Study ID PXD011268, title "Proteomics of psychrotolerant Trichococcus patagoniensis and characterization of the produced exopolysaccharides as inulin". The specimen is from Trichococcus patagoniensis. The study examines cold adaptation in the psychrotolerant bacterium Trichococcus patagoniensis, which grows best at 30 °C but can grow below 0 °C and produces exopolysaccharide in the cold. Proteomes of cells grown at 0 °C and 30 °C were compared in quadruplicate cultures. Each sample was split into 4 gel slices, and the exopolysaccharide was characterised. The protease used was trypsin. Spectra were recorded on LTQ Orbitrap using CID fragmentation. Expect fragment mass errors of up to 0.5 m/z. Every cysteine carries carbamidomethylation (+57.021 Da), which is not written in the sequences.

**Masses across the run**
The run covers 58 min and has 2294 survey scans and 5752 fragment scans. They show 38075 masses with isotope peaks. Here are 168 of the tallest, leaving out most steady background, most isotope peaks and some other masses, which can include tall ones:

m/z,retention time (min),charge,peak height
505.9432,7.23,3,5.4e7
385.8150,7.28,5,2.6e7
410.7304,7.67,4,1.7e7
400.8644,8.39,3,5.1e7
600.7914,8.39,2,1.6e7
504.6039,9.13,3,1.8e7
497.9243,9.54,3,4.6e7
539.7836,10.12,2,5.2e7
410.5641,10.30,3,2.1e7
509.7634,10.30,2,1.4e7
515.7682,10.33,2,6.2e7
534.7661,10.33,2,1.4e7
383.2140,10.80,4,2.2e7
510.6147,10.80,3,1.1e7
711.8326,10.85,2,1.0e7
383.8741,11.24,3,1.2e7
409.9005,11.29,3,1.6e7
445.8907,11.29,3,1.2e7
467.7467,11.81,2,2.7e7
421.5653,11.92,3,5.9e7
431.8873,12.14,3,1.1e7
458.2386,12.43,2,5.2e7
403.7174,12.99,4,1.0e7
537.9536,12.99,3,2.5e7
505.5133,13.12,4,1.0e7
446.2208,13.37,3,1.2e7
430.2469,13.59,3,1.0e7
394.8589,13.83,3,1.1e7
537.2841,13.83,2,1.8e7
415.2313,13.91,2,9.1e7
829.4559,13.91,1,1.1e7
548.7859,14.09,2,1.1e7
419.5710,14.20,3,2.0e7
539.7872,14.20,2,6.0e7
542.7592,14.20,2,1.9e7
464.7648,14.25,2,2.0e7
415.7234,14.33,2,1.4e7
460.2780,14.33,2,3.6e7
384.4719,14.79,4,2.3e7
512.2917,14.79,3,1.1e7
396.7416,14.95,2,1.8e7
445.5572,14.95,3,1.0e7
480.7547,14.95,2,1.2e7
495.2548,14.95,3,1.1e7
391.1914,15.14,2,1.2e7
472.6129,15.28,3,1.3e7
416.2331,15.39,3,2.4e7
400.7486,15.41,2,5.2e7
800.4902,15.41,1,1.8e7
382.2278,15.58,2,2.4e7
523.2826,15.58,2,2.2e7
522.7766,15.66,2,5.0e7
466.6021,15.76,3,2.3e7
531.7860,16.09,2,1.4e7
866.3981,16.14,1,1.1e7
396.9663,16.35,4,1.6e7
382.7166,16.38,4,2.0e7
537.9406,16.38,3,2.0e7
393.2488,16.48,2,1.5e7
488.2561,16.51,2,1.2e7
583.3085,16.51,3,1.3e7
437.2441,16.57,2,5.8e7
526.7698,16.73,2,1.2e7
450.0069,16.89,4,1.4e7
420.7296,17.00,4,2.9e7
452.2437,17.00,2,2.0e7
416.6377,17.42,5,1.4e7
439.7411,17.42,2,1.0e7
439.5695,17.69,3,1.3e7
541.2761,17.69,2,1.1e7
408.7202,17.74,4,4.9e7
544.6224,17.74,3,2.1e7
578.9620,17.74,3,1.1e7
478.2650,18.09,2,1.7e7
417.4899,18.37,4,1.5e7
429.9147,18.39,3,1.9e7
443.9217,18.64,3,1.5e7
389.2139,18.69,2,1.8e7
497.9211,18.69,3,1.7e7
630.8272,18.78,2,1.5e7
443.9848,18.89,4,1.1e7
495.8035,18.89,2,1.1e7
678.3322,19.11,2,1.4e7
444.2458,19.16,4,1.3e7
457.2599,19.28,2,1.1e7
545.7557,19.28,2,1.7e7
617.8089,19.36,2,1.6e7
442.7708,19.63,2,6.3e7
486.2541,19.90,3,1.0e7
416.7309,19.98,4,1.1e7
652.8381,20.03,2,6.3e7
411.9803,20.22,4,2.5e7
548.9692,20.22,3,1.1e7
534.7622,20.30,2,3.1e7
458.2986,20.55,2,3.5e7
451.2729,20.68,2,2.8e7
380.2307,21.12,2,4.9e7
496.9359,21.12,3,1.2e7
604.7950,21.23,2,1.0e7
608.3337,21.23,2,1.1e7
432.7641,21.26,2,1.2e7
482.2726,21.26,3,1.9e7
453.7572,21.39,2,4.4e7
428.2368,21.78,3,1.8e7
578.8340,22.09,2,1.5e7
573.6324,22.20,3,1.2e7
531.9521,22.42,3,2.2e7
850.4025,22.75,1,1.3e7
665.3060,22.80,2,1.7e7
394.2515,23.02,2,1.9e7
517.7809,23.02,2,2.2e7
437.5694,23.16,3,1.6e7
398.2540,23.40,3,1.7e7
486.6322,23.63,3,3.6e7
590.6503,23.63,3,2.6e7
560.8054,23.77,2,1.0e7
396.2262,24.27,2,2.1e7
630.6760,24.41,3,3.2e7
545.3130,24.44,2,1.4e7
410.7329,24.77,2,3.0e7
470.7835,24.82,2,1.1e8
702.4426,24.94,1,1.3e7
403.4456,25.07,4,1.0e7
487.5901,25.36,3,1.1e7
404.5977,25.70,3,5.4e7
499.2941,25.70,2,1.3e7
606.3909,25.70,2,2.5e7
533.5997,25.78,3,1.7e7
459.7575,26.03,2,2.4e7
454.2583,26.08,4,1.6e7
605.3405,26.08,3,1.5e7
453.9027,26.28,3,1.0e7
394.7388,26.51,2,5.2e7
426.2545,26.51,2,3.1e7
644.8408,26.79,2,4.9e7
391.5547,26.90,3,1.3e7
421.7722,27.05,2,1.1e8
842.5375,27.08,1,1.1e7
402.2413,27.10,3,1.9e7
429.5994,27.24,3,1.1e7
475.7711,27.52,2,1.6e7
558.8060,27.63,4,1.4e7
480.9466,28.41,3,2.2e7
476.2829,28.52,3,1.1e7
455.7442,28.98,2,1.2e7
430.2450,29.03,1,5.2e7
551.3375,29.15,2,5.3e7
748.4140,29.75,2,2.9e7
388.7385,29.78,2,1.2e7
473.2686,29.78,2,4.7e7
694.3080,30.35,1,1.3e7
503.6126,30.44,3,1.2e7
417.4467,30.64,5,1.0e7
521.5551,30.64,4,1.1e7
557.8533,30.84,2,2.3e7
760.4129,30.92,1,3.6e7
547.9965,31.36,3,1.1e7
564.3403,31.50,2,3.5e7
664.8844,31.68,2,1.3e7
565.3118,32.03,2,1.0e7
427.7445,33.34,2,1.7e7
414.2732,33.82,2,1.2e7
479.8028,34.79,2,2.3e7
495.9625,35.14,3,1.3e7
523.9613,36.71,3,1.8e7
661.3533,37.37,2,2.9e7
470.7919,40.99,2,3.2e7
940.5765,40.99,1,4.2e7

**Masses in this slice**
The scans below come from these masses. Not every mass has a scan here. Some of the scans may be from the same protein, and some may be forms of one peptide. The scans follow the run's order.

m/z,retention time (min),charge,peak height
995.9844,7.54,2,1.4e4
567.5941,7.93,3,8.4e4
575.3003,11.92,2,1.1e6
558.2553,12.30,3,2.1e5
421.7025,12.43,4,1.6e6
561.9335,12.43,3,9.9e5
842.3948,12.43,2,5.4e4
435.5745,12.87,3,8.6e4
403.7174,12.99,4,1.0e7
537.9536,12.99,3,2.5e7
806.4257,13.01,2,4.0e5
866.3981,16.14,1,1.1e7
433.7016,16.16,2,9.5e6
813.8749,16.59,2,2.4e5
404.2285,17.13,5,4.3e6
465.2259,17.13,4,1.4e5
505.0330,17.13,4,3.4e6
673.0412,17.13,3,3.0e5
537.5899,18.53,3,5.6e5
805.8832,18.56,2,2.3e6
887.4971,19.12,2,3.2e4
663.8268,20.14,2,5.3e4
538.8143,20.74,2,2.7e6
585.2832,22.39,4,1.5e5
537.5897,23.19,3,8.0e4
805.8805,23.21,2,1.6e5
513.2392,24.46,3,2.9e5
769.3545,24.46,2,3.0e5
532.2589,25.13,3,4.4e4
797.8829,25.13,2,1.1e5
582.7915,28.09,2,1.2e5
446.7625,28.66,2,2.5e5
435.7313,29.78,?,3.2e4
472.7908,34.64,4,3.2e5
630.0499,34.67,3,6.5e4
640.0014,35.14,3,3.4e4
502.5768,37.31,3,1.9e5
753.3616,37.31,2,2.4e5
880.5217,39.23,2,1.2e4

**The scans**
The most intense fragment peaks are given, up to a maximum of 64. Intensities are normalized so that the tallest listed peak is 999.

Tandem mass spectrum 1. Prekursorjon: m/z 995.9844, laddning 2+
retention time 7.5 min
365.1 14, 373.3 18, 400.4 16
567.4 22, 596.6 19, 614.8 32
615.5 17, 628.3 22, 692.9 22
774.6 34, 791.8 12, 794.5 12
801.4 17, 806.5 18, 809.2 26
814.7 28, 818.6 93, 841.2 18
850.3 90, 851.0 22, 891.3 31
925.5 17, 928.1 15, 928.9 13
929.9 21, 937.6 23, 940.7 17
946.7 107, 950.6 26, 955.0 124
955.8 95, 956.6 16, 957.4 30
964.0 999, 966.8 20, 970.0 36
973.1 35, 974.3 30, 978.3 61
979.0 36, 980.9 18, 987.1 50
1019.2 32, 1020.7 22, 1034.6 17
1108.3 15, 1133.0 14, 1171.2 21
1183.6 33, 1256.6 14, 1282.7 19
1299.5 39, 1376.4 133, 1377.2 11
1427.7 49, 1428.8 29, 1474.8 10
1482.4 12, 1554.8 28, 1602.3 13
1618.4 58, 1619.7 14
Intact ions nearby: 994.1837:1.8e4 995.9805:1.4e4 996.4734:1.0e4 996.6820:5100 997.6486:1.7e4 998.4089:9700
Labelled peaks: 814.7: y14(2+), 850.3: y15(2+), 891.3: y8, 955.0: b8-NH3, 955.8: b8-NH3 isotope, 1019.2: y9, 1171.2: b10, 1299.5: b11, 1376.4: y12, 1618.4: b14
Match: YKAHDENNQAKM[Oxidation]GDVVR (0.99)
Protein: Small ribosomal subunit protein uS17 (rpsQ, A0A2T5IP95)

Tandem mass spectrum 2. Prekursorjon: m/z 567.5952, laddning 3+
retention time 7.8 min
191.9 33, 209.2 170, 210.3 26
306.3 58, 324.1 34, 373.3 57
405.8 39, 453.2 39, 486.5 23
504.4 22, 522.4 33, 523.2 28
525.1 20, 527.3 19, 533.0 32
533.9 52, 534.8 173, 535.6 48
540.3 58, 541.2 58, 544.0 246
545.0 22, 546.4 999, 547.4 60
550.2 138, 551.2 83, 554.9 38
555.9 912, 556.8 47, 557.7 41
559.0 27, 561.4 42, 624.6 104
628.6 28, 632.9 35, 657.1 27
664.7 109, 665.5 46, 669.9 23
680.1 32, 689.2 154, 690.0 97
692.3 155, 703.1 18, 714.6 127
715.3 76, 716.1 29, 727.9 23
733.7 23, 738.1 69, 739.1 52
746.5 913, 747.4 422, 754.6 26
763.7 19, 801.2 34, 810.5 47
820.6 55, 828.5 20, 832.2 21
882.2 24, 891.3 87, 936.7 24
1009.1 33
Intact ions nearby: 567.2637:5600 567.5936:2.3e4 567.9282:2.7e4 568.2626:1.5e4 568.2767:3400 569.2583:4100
Labelled peaks: 209.2: b2, 324.1: b3, 373.3: y3, 405.8: b7(2+), 453.2: b4, 544.0: y14(3+), 550.2: b5-H2O, 624.6: y11(2+), 664.7: b12(2+), 689.2: y12(2+), 692.3: y6, 714.6: b13(2+), 746.5: y13(2+), 810.5: b7, 891.3: y8
Match: AHDEN[Deamidated]NQAKM[Oxidation]GDVVR (0.50); AHDENN[Deamidated]QAKM[Oxidation]GDVVR (0.25); AHDENNQ[Deamidated]AKM[Oxidation]GDVVR (0.25)
The site of the modification is ambiguous.
Protein: Small ribosomal subunit protein uS17 (rpsQ, A0A2T5IP95)

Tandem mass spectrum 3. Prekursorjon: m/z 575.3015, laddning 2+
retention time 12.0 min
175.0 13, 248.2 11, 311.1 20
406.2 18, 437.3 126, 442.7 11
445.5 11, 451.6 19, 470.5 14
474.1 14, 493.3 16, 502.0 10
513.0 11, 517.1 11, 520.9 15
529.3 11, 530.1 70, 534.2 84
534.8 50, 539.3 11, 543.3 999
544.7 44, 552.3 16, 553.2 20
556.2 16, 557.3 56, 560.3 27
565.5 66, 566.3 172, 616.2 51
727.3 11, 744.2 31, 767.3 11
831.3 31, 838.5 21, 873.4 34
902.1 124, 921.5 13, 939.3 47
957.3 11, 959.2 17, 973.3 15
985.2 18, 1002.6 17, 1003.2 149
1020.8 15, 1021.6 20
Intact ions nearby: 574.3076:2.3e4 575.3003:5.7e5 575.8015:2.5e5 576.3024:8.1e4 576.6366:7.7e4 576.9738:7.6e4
Labelled peaks: 437.3: y8(2+), 534.2: b4, 566.3: parent-H2O(2+), 616.2: y6, 744.2: b6, 831.3: b7, 873.4: y8, 902.1: b8, 1003.2: b9
Match: M[Oxidation]ETRPLSATK (0.99)
Protein: Small ribosomal subunit protein uS17 (rpsQ, A0A2T5IP95)

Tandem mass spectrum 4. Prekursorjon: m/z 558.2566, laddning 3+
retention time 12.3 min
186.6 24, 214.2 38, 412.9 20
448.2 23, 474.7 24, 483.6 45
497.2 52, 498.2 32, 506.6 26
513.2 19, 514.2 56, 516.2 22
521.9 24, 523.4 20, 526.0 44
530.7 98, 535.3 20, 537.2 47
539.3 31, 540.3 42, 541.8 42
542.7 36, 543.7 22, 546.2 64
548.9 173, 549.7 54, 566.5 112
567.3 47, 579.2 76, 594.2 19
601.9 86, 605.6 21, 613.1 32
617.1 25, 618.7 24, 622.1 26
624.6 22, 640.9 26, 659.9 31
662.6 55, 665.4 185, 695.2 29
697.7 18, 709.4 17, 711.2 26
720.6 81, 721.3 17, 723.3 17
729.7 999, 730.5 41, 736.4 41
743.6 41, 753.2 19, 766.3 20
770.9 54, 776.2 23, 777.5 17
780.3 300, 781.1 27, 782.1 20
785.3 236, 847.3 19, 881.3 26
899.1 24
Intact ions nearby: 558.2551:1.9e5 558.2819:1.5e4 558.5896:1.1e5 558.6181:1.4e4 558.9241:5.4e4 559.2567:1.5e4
Labelled peaks: 516.2: b5, 665.4: y11(2+), 729.7: y12(2+), 736.4: b7, 780.3: y13(2+)
Match: LTEGDYGTKEEM[Oxidation]QR (0.99)
Protein: 1-(5-phosphoribosyl)-5-[(5-phosphoribosylamino)methylideneamino] imidazole-4-carboxamide isomerase (hisA, A0A2T5IDA0)

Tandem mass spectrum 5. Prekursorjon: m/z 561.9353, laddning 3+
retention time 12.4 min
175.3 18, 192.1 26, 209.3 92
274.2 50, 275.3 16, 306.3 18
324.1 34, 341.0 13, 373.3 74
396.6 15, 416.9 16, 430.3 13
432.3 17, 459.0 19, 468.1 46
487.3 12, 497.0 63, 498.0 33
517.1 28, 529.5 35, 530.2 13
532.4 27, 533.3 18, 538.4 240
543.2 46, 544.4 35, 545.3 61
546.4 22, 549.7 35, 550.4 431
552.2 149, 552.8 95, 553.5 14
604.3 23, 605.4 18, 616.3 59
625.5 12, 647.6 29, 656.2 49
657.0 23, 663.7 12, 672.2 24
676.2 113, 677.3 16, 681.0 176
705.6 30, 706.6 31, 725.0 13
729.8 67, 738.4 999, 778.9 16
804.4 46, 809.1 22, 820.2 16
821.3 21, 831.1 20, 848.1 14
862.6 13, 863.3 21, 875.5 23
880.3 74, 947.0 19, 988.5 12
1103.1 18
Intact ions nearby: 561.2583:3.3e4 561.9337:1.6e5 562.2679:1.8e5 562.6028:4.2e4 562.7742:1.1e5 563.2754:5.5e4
Labelled peaks: 209.3: b2, 274.2: y2, 324.1: b3, 373.3: y3, 538.4: y14(3+), 545.3: y5, 546.4: y5 isotope, 550.4: y10-H2O(2+), 616.3: y11(2+), 656.2: b12(2+), 676.2: y6, 677.3: y6 isotope, 681.0: y12(2+), 738.4: y13(2+), 804.4: y7, 809.1: b7, 863.3: b8-NH3, 875.5: y8, 880.3: b8
Match: AHDENNQAKMGDVVR (0.99)
Protein: Small ribosomal subunit protein uS17 (rpsQ, A0A2T5IP95)

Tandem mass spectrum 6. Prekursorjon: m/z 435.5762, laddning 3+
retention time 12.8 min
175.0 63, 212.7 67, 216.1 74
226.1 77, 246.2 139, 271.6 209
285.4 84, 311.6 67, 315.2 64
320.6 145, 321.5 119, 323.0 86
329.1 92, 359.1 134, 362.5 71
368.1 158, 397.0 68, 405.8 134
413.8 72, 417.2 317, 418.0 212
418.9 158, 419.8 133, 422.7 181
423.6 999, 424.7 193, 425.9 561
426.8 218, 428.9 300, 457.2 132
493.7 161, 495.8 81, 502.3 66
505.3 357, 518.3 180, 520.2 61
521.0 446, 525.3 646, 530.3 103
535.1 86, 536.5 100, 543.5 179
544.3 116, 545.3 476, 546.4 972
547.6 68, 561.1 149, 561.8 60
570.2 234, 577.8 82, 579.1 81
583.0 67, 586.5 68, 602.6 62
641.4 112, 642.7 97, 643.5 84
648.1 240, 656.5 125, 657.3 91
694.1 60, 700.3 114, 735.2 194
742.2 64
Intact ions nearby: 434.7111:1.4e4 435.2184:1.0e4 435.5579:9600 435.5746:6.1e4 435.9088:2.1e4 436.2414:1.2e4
Labelled peaks: 329.1: b6(2+), 368.1: y7(2+), 457.2: b4, 530.3: b10(2+), 545.3: y10(2+), 561.1: y5, 570.2: b5, 648.1: y6, 735.2: y7
Match: SQKIISSEGEVK (0.99)
Protein: Uncharacterized protein (C8U37_10251, A0A2T5IQ53)

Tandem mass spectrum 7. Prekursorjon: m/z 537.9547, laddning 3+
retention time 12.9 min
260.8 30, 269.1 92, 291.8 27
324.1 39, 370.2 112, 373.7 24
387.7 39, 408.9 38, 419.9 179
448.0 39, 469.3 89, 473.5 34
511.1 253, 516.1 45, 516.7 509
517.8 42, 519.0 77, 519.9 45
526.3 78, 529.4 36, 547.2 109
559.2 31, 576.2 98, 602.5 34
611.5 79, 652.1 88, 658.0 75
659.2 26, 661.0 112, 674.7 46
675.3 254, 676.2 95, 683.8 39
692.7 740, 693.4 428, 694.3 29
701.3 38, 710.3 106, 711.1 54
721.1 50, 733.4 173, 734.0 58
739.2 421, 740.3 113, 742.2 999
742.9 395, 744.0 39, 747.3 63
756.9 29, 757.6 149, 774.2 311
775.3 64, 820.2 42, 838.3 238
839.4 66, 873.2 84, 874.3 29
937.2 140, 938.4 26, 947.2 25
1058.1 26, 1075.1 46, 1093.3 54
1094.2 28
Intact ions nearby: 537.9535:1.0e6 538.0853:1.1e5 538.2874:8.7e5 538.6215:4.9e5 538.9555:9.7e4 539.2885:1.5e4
Labelled peaks: 269.1: y4(2+), 370.2: y6(2+), 387.7: b7(2+), 408.9: y3, 419.9: y7(2+), 469.3: y8(2+), 547.2: y10(2+), 559.2: b5-NH3, 576.2: b5, 652.1: y5, 675.3: b6, 676.2: b6 isotope, 692.7: y12(2+), 721.1: y6-H2O, 733.4: b13(2+) or y13-H2O(2+), 739.2: y6, 740.3: y6 isotope, 742.2: y13(2+), 774.2: b7, 775.3: b7 isotope, 838.3: y7, 839.4: y7 isotope, 873.2: b8, 874.3: b8 isotope, 937.2: y8, 1093.3: y10, 1094.2: y10 isotope
Match: KVYQGVVVSDKM[Oxidation]DK (0.99)
Protein: Small ribosomal subunit protein uS17 (rpsQ, A0A2T5IP95)

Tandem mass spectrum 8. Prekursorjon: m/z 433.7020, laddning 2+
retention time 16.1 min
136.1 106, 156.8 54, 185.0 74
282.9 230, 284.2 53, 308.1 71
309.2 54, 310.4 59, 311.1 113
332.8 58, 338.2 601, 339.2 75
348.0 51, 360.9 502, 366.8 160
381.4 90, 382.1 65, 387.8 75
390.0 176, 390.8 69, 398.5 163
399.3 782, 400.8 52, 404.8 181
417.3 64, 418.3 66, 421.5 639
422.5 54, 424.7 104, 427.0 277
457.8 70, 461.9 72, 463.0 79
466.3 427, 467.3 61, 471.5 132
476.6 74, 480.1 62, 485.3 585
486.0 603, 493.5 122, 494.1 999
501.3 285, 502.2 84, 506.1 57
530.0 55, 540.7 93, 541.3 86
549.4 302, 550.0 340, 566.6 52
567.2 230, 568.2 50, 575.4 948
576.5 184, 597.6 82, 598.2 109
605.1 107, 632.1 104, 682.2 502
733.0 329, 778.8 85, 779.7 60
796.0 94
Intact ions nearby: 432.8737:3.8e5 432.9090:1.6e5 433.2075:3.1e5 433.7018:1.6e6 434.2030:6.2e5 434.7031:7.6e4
Labelled peaks: 360.9: y3, 404.8: b4, 424.7: parent-H2O(2+), 461.9: y4, 506.1: b5, 575.4: y5, 576.5: y5 isotope, 605.1: b6, 632.1: y6, 733.0: b7
Match: SM[Oxidation]GITVQD (0.90)
Protein: Large ribosomal subunit protein uL11 (rplK, A0A2T5IJA7)

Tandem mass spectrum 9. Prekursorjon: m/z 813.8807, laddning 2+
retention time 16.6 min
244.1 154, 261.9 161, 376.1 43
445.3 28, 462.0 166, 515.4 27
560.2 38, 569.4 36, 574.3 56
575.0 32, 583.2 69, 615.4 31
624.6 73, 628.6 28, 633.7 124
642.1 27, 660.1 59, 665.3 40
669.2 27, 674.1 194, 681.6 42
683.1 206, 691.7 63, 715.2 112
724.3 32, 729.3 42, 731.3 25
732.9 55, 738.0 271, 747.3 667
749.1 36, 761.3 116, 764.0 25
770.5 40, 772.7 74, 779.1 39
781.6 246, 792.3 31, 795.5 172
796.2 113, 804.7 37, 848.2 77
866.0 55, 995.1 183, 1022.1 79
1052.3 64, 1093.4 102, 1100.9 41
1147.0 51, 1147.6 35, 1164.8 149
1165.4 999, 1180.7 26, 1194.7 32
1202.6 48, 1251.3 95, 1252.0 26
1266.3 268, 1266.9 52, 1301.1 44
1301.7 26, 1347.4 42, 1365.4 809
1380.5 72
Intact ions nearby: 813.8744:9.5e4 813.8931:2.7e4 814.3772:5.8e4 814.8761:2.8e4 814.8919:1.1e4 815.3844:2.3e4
Relative to scan 8, this peptide measures about 760.36 Da heavier. The peaks in common include scan 8's y4 and y5. Shifted by that mass: scan 8's b4 to 1165.4 (b11 here), b5 to 1266.3 (b12 here), b6 to 1365.4 (b13 here).
Labelled peaks: 261.9: y2, 376.1: b3, 462.0: y4, 575.0: y5, 633.7: b12(2+), 683.1: b13(2+), 747.3: b14(2+), 761.3: b7, 779.1: y7, 804.7: parent-H2O(2+), 995.1: b9, 1052.3: b10, 1093.4: y10, 1165.4: b11, 1251.3: y12, 1266.3: b12, 1347.4: b13-H2O, 1365.4: b13, 1380.5: y13
Match: M[Oxidation]VEGTARSM[Oxidation]GITVQD (0.99)
Protein: Large ribosomal subunit protein uL11 (rplK, A0A2T5IJA7)

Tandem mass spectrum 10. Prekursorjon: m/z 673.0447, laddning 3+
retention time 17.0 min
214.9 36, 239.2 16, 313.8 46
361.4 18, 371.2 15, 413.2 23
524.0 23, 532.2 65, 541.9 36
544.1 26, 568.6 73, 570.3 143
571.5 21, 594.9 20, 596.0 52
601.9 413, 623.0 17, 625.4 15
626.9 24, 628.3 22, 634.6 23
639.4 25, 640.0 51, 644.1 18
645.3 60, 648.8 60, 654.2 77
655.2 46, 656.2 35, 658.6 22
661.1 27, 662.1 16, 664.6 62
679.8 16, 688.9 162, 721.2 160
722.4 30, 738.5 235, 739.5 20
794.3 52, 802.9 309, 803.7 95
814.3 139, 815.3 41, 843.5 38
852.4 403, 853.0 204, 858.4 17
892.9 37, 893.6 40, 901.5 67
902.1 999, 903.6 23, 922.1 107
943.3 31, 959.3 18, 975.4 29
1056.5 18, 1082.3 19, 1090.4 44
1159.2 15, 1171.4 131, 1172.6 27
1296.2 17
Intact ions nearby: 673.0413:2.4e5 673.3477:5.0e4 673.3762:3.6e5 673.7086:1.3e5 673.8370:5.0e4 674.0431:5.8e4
Labelled peaks: 413.2: b4, 601.9: y16(3+), 645.3: y11(2+), 648.8: b12(2+), 721.2: y6, 722.4: y6 isotope, 738.5: y13(2+), 802.9: y14(2+), 852.4: y15(2+), 902.1: y16(2+), 922.1: b17(2+)
Match: TIVVEVSTTKTHPTYGKR (0.99)
Protein: Small ribosomal subunit protein uS17 (rpsQ, A0A2T5IP95)

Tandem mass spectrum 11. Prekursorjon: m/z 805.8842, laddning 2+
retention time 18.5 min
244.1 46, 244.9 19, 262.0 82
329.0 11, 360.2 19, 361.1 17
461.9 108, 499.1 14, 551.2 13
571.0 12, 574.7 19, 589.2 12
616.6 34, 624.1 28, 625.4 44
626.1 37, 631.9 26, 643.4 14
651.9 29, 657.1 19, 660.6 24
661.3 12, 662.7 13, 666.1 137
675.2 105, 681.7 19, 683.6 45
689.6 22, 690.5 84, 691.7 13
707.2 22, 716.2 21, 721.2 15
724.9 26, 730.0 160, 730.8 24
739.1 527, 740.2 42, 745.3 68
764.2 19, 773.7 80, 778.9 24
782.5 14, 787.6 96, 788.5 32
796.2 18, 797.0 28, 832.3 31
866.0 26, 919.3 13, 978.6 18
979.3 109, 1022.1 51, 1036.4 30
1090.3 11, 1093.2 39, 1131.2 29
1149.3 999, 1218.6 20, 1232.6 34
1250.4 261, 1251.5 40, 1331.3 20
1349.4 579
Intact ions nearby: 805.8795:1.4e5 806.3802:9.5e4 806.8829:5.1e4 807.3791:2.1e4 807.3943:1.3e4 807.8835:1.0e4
Compared with scan 9, the neutral mass is about 15.99 Da lighter. The peaks in common include scan 9's y2, y4 and y10. Shifted by that mass: scan 9's b7 to 745.3, b9 to 979.3, b10 to 1036.4, b11 to 1149.3, b12 to 1250.4.
Labelled peaks: 262.0: y2, 461.9: y4, 666.1: b13-H2O(2+), 675.2: b13(2+), 690.5: y13(2+), 739.1: b14(2+), 745.3: b7, 832.3: b8, 866.0: y8, 979.3: b9, 1022.1: y9, 1036.4: b10, 1093.2: y10, 1149.3: b11, 1232.6: b12-H2O, 1250.4: b12, 1331.3: b13-H2O, 1349.4: b13
Match: MVEGTARSM[Oxidation]GITVQD (0.99)
Protein: Large ribosomal subunit protein uL11 (rplK, A0A2T5IJA7)

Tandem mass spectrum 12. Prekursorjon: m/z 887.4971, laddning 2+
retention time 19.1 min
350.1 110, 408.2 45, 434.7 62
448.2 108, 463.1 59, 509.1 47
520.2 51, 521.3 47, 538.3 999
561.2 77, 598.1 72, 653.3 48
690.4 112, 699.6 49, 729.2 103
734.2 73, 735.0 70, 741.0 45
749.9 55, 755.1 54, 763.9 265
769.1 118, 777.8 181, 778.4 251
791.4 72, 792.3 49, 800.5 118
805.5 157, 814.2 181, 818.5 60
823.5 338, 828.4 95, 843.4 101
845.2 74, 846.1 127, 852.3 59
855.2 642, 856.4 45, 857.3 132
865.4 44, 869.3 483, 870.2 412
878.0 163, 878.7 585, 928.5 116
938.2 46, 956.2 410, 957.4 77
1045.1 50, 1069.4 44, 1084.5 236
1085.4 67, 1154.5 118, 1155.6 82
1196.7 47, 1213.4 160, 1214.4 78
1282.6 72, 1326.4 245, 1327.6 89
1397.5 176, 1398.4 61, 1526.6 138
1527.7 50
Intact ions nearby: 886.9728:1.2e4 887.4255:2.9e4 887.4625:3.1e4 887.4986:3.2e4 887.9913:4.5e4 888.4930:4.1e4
Labelled peaks: 448.2: y4, 561.2: y5, 690.4: y6 or b13-H2O(2+), 729.2: b7, 763.9: b14(2+), 814.2: b15(2+), 857.3: b8, 878.7: parent-H2O(2+), 938.2: b9-H2O, 956.2: b9, 1084.5: b10, 1085.4: b10 isotope, 1213.4: b11, 1214.4: b11 isotope, 1326.4: b12, 1327.6: b12 isotope, 1397.5: b13, 1398.4: b13 isotope, 1526.6: b14, 1527.7: b14 isotope
Match: VGTVTRDQVKEIAETK (0.99)
Protein: Large ribosomal subunit protein uL11 (rplK, A0A2T5IJA7)

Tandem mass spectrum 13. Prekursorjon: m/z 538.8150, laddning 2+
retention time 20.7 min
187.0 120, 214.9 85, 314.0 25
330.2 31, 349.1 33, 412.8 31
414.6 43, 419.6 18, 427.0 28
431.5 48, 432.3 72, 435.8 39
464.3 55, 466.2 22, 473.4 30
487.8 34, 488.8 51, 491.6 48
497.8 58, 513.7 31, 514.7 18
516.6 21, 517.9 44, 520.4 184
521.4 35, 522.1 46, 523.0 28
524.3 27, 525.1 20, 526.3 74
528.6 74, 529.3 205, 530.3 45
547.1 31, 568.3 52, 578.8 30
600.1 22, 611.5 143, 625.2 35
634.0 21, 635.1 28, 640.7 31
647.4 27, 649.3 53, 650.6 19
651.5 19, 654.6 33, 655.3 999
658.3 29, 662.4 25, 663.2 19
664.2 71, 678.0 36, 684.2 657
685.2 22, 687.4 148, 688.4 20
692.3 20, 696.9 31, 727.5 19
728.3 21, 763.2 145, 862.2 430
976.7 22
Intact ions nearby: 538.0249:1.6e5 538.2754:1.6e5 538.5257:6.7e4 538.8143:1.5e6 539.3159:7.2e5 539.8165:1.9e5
Labelled peaks: 187.0: a2, 214.9: b2, 314.0: b3, 349.1: y3, 664.2: y6, 728.3: b7, 763.2: y7, 862.2: y8
Match: TIVVEVSTTK (0.55); another sequence or form (0.45)
Protein: Small ribosomal subunit protein uS17 (rpsQ, A0A2T5IP95), if the peptide is right

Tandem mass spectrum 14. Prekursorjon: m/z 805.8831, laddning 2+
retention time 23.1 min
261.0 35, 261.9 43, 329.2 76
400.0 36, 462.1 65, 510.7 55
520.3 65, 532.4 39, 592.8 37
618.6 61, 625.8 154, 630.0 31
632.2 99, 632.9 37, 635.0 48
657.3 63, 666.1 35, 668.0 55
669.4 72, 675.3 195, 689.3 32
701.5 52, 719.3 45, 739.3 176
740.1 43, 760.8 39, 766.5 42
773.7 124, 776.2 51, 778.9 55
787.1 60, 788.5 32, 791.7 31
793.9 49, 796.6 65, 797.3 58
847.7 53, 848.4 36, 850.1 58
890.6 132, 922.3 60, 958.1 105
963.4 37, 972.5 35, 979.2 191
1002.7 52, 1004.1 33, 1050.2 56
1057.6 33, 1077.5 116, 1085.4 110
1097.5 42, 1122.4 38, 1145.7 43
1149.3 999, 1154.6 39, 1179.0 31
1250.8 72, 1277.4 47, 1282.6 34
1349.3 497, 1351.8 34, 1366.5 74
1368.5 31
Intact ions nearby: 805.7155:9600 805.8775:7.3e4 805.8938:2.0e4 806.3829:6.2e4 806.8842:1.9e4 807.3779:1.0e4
Same precursor as scan 11, but 5 min later. A modification may sit on another residue here, which would move the fragments between the two sites. The peaks in common include scan 11's b9, b11, b13, b13(2+), b14(2+), y2 and y4.
Labelled peaks: 261.9: y2, 462.1: y4, 625.8: b12(2+), 632.2: y6, 675.3: b13(2+), 739.3: b14(2+), 850.1: y8, 979.2: b9, 1077.5: y10, 1149.3: b11, 1349.3: b13
Match: M[Oxidation]VEGTARSMGITVQD (0.95)
Protein: Large ribosomal subunit protein uL11 (rplK, A0A2T5IJA7)

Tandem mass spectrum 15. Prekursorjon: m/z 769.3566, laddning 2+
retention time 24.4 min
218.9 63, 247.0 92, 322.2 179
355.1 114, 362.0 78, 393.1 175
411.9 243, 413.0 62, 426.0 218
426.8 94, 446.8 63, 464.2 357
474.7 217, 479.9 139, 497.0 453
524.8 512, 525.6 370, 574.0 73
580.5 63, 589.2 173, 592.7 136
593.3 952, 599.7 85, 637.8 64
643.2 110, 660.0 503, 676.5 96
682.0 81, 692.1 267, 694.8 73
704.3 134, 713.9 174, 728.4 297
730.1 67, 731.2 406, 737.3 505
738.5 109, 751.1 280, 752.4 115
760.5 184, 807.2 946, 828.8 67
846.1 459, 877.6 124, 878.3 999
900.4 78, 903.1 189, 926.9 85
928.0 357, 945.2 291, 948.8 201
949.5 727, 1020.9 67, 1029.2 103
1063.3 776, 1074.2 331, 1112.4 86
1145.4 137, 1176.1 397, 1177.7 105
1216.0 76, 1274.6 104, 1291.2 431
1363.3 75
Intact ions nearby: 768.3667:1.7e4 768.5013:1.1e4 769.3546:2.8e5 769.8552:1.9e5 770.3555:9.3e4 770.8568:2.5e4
Labelled peaks: 218.9: a2, 247.0: b2, 322.2: y2, 362.0: b3, 393.1: y3, 464.2: y4, 589.2: b5, 593.3: y5, 643.2: b6-NH3, 660.0: b6, 692.1: y6, 731.2: b7, 760.5: parent-H2O(2+), 807.2: y7, 846.1: b8, 878.3: y8, 945.2: b9, 949.5: y9, 1063.3: y10, 1074.2: b10, 1145.4: b11, 1291.2: y12, 1363.3: b13
Match: M[Oxidation]VDLNAADVEAAM[Oxidation]R (0.99)
Protein: Large ribosomal subunit protein uL11 (rplK, A0A2T5IJA7)

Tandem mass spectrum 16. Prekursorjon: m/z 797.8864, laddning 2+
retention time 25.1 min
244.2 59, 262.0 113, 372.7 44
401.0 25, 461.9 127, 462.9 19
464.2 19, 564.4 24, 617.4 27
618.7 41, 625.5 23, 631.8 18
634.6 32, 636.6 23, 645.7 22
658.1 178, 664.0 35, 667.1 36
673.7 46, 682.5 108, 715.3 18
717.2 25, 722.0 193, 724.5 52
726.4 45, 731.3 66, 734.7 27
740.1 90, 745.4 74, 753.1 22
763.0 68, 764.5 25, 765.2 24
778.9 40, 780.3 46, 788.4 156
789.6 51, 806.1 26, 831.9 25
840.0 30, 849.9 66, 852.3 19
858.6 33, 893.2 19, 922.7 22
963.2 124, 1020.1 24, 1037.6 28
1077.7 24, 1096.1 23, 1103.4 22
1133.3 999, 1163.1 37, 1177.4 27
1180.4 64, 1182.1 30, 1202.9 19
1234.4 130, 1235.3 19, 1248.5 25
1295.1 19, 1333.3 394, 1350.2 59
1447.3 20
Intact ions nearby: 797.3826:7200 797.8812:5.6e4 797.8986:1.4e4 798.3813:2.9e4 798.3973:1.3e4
Against scan 14, this peptide measures about 15.99 Da lighter. The peaks in common include scan 14's y2 and y4. Moved by the same mass: that scan's b9 to 963.2, b11 to 1133.3, b13 to 1333.3.
Labelled peaks: 262.0: y2, 461.9: y4, 462.9: y4 isotope, 658.1: b13-H2O(2+), 682.5: y13(2+), 717.2: a7, 763.0: y7, 963.2: b9, 1020.1: b10, 1133.3: b11, 1234.4: b12, 1333.3: b13
Match: MVEGTARSMGITVQD (0.99)
Protein: Large ribosomal subunit protein uL11 (rplK, A0A2T5IJA7)

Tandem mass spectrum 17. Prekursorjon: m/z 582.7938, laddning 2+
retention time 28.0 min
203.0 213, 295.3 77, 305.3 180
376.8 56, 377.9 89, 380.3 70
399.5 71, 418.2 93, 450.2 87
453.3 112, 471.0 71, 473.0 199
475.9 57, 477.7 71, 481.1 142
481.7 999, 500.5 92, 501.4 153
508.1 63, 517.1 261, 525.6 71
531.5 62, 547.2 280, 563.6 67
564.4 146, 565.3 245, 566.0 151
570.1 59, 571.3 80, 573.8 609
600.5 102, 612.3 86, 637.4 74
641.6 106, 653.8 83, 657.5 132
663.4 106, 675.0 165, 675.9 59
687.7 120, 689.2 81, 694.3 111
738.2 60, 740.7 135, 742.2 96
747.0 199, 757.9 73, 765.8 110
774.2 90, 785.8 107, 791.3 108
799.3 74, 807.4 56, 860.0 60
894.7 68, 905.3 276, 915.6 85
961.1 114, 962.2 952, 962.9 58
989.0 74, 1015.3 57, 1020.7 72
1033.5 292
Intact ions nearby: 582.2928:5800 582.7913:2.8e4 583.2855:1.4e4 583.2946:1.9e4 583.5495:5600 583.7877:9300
Labelled peaks: 203.0: b2, 305.3: y3, 418.2: y4, 453.3: y8(2+), 471.0: b5, 481.7: y9(2+), 517.1: y10(2+), 547.2: y5, 573.8: parent-H2O(2+), 694.3: y6, 747.0: b7, 791.3: y7-NH3, 905.3: y8, 962.2: y9, 1015.3: y10-H2O, 1033.5: y10
Match: MAGPNFELTGK (0.99)
Protein: 1-(5-phosphoribosyl)-5-[(5-phosphoribosylamino)methylideneamino] imidazole-4-carboxamide isomerase (hisA, A0A2T5IDA0)

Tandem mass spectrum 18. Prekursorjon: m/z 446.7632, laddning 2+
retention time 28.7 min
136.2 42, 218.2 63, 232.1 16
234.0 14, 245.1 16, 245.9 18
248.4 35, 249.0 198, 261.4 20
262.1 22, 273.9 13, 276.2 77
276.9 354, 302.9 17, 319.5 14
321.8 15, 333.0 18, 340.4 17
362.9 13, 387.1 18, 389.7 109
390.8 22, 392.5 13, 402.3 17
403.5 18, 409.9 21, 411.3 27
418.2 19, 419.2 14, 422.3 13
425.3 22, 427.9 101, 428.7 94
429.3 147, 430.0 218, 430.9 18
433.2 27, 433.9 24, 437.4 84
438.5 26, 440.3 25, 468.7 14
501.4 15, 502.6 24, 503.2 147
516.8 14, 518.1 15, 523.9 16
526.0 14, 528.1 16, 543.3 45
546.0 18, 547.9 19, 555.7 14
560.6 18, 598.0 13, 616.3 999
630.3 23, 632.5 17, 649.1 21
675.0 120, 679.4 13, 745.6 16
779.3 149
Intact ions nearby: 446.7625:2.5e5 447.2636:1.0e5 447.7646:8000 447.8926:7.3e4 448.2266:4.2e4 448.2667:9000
Labelled peaks: 218.2: y2, 249.0: a2, 276.9: b2, 429.3: b4-H2O or y4-NH3, 503.2: y5, 616.3: y6, 675.0: b6, 779.3: y7
Match: IYLGLDAK (0.60); another sequence or form (0.40)
Protein: 1-(5-phosphoribosyl)-5-[(5-phosphoribosylamino)methylideneamino] imidazole-4-carboxamide isomerase (hisA, A0A2T5IDA0), if the peptide is right

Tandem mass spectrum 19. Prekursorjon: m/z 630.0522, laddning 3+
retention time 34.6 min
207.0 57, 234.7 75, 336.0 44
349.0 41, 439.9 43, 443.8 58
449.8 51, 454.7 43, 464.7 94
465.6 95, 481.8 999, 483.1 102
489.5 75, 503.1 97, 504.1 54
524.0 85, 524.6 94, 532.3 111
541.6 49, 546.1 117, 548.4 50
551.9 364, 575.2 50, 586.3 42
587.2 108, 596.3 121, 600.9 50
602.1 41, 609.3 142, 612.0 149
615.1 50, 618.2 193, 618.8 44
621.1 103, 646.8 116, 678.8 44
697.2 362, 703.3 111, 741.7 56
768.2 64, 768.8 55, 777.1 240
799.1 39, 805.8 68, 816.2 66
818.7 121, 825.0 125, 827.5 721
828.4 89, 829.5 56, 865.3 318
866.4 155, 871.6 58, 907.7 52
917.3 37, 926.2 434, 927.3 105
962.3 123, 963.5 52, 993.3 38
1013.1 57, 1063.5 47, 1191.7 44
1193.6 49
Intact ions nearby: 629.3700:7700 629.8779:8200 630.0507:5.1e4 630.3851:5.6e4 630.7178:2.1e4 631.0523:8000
Labelled peaks: 234.7: b2, 336.0: b3, 481.8: y9(2+), 503.1: b9-H2O(2+), 532.3: y10(2+), 551.9: y15(3+) or b10-H2O(2+), 587.2: b11-H2O(2+) or y11-H2O(2+), 596.3: y11(2+) or b11(2+), 646.8: y12(2+), 697.2: y6, 703.3: y13(2+), 777.1: y14(2+), 825.0: b7, 827.5: y15(2+), 865.3: y8, 866.4: y8 isotope, 926.2: b8, 927.3: b8 isotope, 962.3: y9, 963.5: y9 isotope, 1063.5: y10, 1191.7: y11
Match: SFTFITKTPPAPVLLKK (0.99)
Protein: Large ribosomal subunit protein uL11 (rplK, A0A2T5IJA7)

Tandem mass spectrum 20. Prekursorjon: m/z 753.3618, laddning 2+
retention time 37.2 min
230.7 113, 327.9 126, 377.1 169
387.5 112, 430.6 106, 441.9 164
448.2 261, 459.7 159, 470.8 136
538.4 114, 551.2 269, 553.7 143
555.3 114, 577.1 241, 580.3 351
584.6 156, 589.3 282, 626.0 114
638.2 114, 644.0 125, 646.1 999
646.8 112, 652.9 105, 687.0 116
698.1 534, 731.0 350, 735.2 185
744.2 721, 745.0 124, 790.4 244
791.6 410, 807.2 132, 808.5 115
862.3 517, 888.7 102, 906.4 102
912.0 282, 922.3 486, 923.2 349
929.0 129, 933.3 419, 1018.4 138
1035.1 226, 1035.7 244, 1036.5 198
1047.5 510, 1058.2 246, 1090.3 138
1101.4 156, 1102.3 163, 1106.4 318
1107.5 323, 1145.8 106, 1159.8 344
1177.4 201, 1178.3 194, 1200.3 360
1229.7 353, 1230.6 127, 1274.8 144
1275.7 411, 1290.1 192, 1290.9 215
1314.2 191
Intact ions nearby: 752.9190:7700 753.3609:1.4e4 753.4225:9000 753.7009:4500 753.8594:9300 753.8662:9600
Labelled peaks: 377.1: y3, 448.2: y4, 555.3: b5-H2O, 577.1: y5, 638.2: y12(2+), 744.2: parent-H2O(2+), 791.6: y7, 862.3: y8, 933.3: y9, 1047.5: y10, 1200.3: b12, 1275.7: y12
Match: MVDLNAADVEAAMR (0.99)
Protein: Large ribosomal subunit protein uL11 (rplK, A0A2T5IJA7)

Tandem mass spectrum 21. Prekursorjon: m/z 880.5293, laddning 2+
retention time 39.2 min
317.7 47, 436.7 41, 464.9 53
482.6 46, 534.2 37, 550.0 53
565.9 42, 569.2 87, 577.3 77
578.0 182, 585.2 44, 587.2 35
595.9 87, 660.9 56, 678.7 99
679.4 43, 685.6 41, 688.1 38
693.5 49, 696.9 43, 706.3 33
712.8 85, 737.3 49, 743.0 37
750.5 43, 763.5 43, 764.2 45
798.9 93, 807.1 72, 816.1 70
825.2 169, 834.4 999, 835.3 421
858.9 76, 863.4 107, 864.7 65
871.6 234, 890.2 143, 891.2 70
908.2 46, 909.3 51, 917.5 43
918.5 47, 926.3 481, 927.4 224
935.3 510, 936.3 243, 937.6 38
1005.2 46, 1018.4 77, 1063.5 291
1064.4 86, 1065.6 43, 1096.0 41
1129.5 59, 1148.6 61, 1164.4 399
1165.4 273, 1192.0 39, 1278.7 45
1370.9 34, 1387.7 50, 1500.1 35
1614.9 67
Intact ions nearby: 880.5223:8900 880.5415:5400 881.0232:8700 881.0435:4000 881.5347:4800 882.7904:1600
Against scan 19, this peptide measures about 128.09 Da lighter. The peaks in common include that scan's b7 and b8. Shifted by that mass: scan 19's y6 to 569.2 (y5 here), y8 to 737.3 (y7 here), y9 to 834.4 (y8 here), y10 to 935.3 (y9 here), y11 to 1063.5 (y10 here).
Labelled peaks: 464.9: b4-H2O, 569.2: y5, 578.0: b5-H2O, 595.9: b5, 712.8: y13(2+), 737.3: y7, 807.1: b7-H2O, 825.2: b7, 834.4: y8, 835.3: y8 isotope, 908.2: b8-H2O, 909.3: b8-NH3, 917.5: y9-H2O, 926.3: b8, 927.4: b8 isotope, 935.3: y9, 936.3: y9 isotope, 1005.2: b9-H2O, 1063.5: y10, 1064.4: y10 isotope, 1164.4: y11, 1165.4: y11 isotope
Match: SFTFITKTPPAPVLLK (0.99)
Protein: Large ribosomal subunit protein uL11 (rplK, A0A2T5IJA7)

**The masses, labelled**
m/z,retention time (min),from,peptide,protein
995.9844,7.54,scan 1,YKAHDENNQAKM[Oxidation]GDVVR,rpsQ
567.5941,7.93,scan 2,AHDEN[Deamidated]NQAKM[Oxidation]GDVVR (site uncertain),rpsQ
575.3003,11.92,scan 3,M[Oxidation]ETRPLSATK,rpsQ
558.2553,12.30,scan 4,LTEGDYGTKEEM[Oxidation]QR,hisA
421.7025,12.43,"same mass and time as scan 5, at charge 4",AHDENNQAKMGDVVR,rpsQ
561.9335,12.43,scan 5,AHDENNQAKMGDVVR,rpsQ
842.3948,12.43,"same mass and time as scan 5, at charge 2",AHDENNQAKMGDVVR,rpsQ
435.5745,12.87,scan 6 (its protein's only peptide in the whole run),SQKIISSEGEVK,Uncharacterized protein (A0A2T5IQ53) (rests on one peptide)
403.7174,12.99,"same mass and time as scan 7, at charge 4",KVYQGVVVSDKM[Oxidation]DK,rpsQ
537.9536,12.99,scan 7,KVYQGVVVSDKM[Oxidation]DK,rpsQ
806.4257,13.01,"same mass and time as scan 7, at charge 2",KVYQGVVVSDKM[Oxidation]DK,rpsQ
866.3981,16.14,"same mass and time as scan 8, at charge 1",SM[Oxidation]GITVQD,rplK
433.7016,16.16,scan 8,SM[Oxidation]GITVQD,rplK
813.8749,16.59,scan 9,M[Oxidation]VEGTARSM[Oxidation]GITVQD,rplK
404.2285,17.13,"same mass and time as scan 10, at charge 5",TIVVEVSTTKTHPTYGKR,rpsQ
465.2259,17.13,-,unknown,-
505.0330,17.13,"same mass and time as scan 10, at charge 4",TIVVEVSTTKTHPTYGKR,rpsQ
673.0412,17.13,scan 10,TIVVEVSTTKTHPTYGKR,rpsQ
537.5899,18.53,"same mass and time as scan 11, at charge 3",MVEGTARSM[Oxidation]GITVQD,rplK
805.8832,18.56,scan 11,MVEGTARSM[Oxidation]GITVQD,rplK
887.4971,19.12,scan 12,VGTVTRDQVKEIAETK,rplK
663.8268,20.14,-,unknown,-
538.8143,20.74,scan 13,TIVVEVSTTK (uncertain),"rpsQ, if the peptide is right"
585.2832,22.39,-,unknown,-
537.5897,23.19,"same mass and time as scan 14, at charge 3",M[Oxidation]VEGTARSMGITVQD,rplK
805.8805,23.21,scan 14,M[Oxidation]VEGTARSMGITVQD,rplK
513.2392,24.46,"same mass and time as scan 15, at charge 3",M[Oxidation]VDLNAADVEAAM[Oxidation]R,rplK
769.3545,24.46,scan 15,M[Oxidation]VDLNAADVEAAM[Oxidation]R,rplK
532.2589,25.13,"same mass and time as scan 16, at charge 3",MVEGTARSMGITVQD,rplK
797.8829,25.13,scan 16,MVEGTARSMGITVQD,rplK
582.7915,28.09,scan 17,MAGPNFELTGK,hisA
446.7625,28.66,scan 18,IYLGLDAK (uncertain),"hisA, if the peptide is right"
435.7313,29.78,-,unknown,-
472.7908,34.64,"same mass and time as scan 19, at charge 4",SFTFITKTPPAPVLLKK,rplK
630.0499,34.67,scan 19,SFTFITKTPPAPVLLKK,rplK
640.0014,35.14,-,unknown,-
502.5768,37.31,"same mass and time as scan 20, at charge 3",MVDLNAADVEAAMR,rplK
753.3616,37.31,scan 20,MVDLNAADVEAAMR,rplK
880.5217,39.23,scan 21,SFTFITKTPPAPVLLK,rplK

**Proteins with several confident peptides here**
- Scans 1, 2, 3, 5, 7 and 10: 5 peptides of Small ribosomal subunit protein uS17 (rpsQ, A0A2T5IP95). These scans cover residues 9-40, 47-63 and 65-74 of its 88 residues. Scan 13 may belong here too.
- Scans 4 and 17: 2 peptides of 1-(5-phosphoribosyl)-5-[(5-phosphoribosylamino)methylideneamino] imidazole-4-carboxamide isomerase (hisA, A0A2T5IDA0). These scans cover residues 18-31 and 176-186 of its 234 residues. Scan 18 may belong here too.
- Scans 8, 9, 11, 12, 14, 15, 16, 19, 20 and 21: 6 peptides of Large ribosomal subunit protein uL11 (rplK, A0A2T5IJA7). These scans cover residues 65-81 and 97-141 of its 141 residues.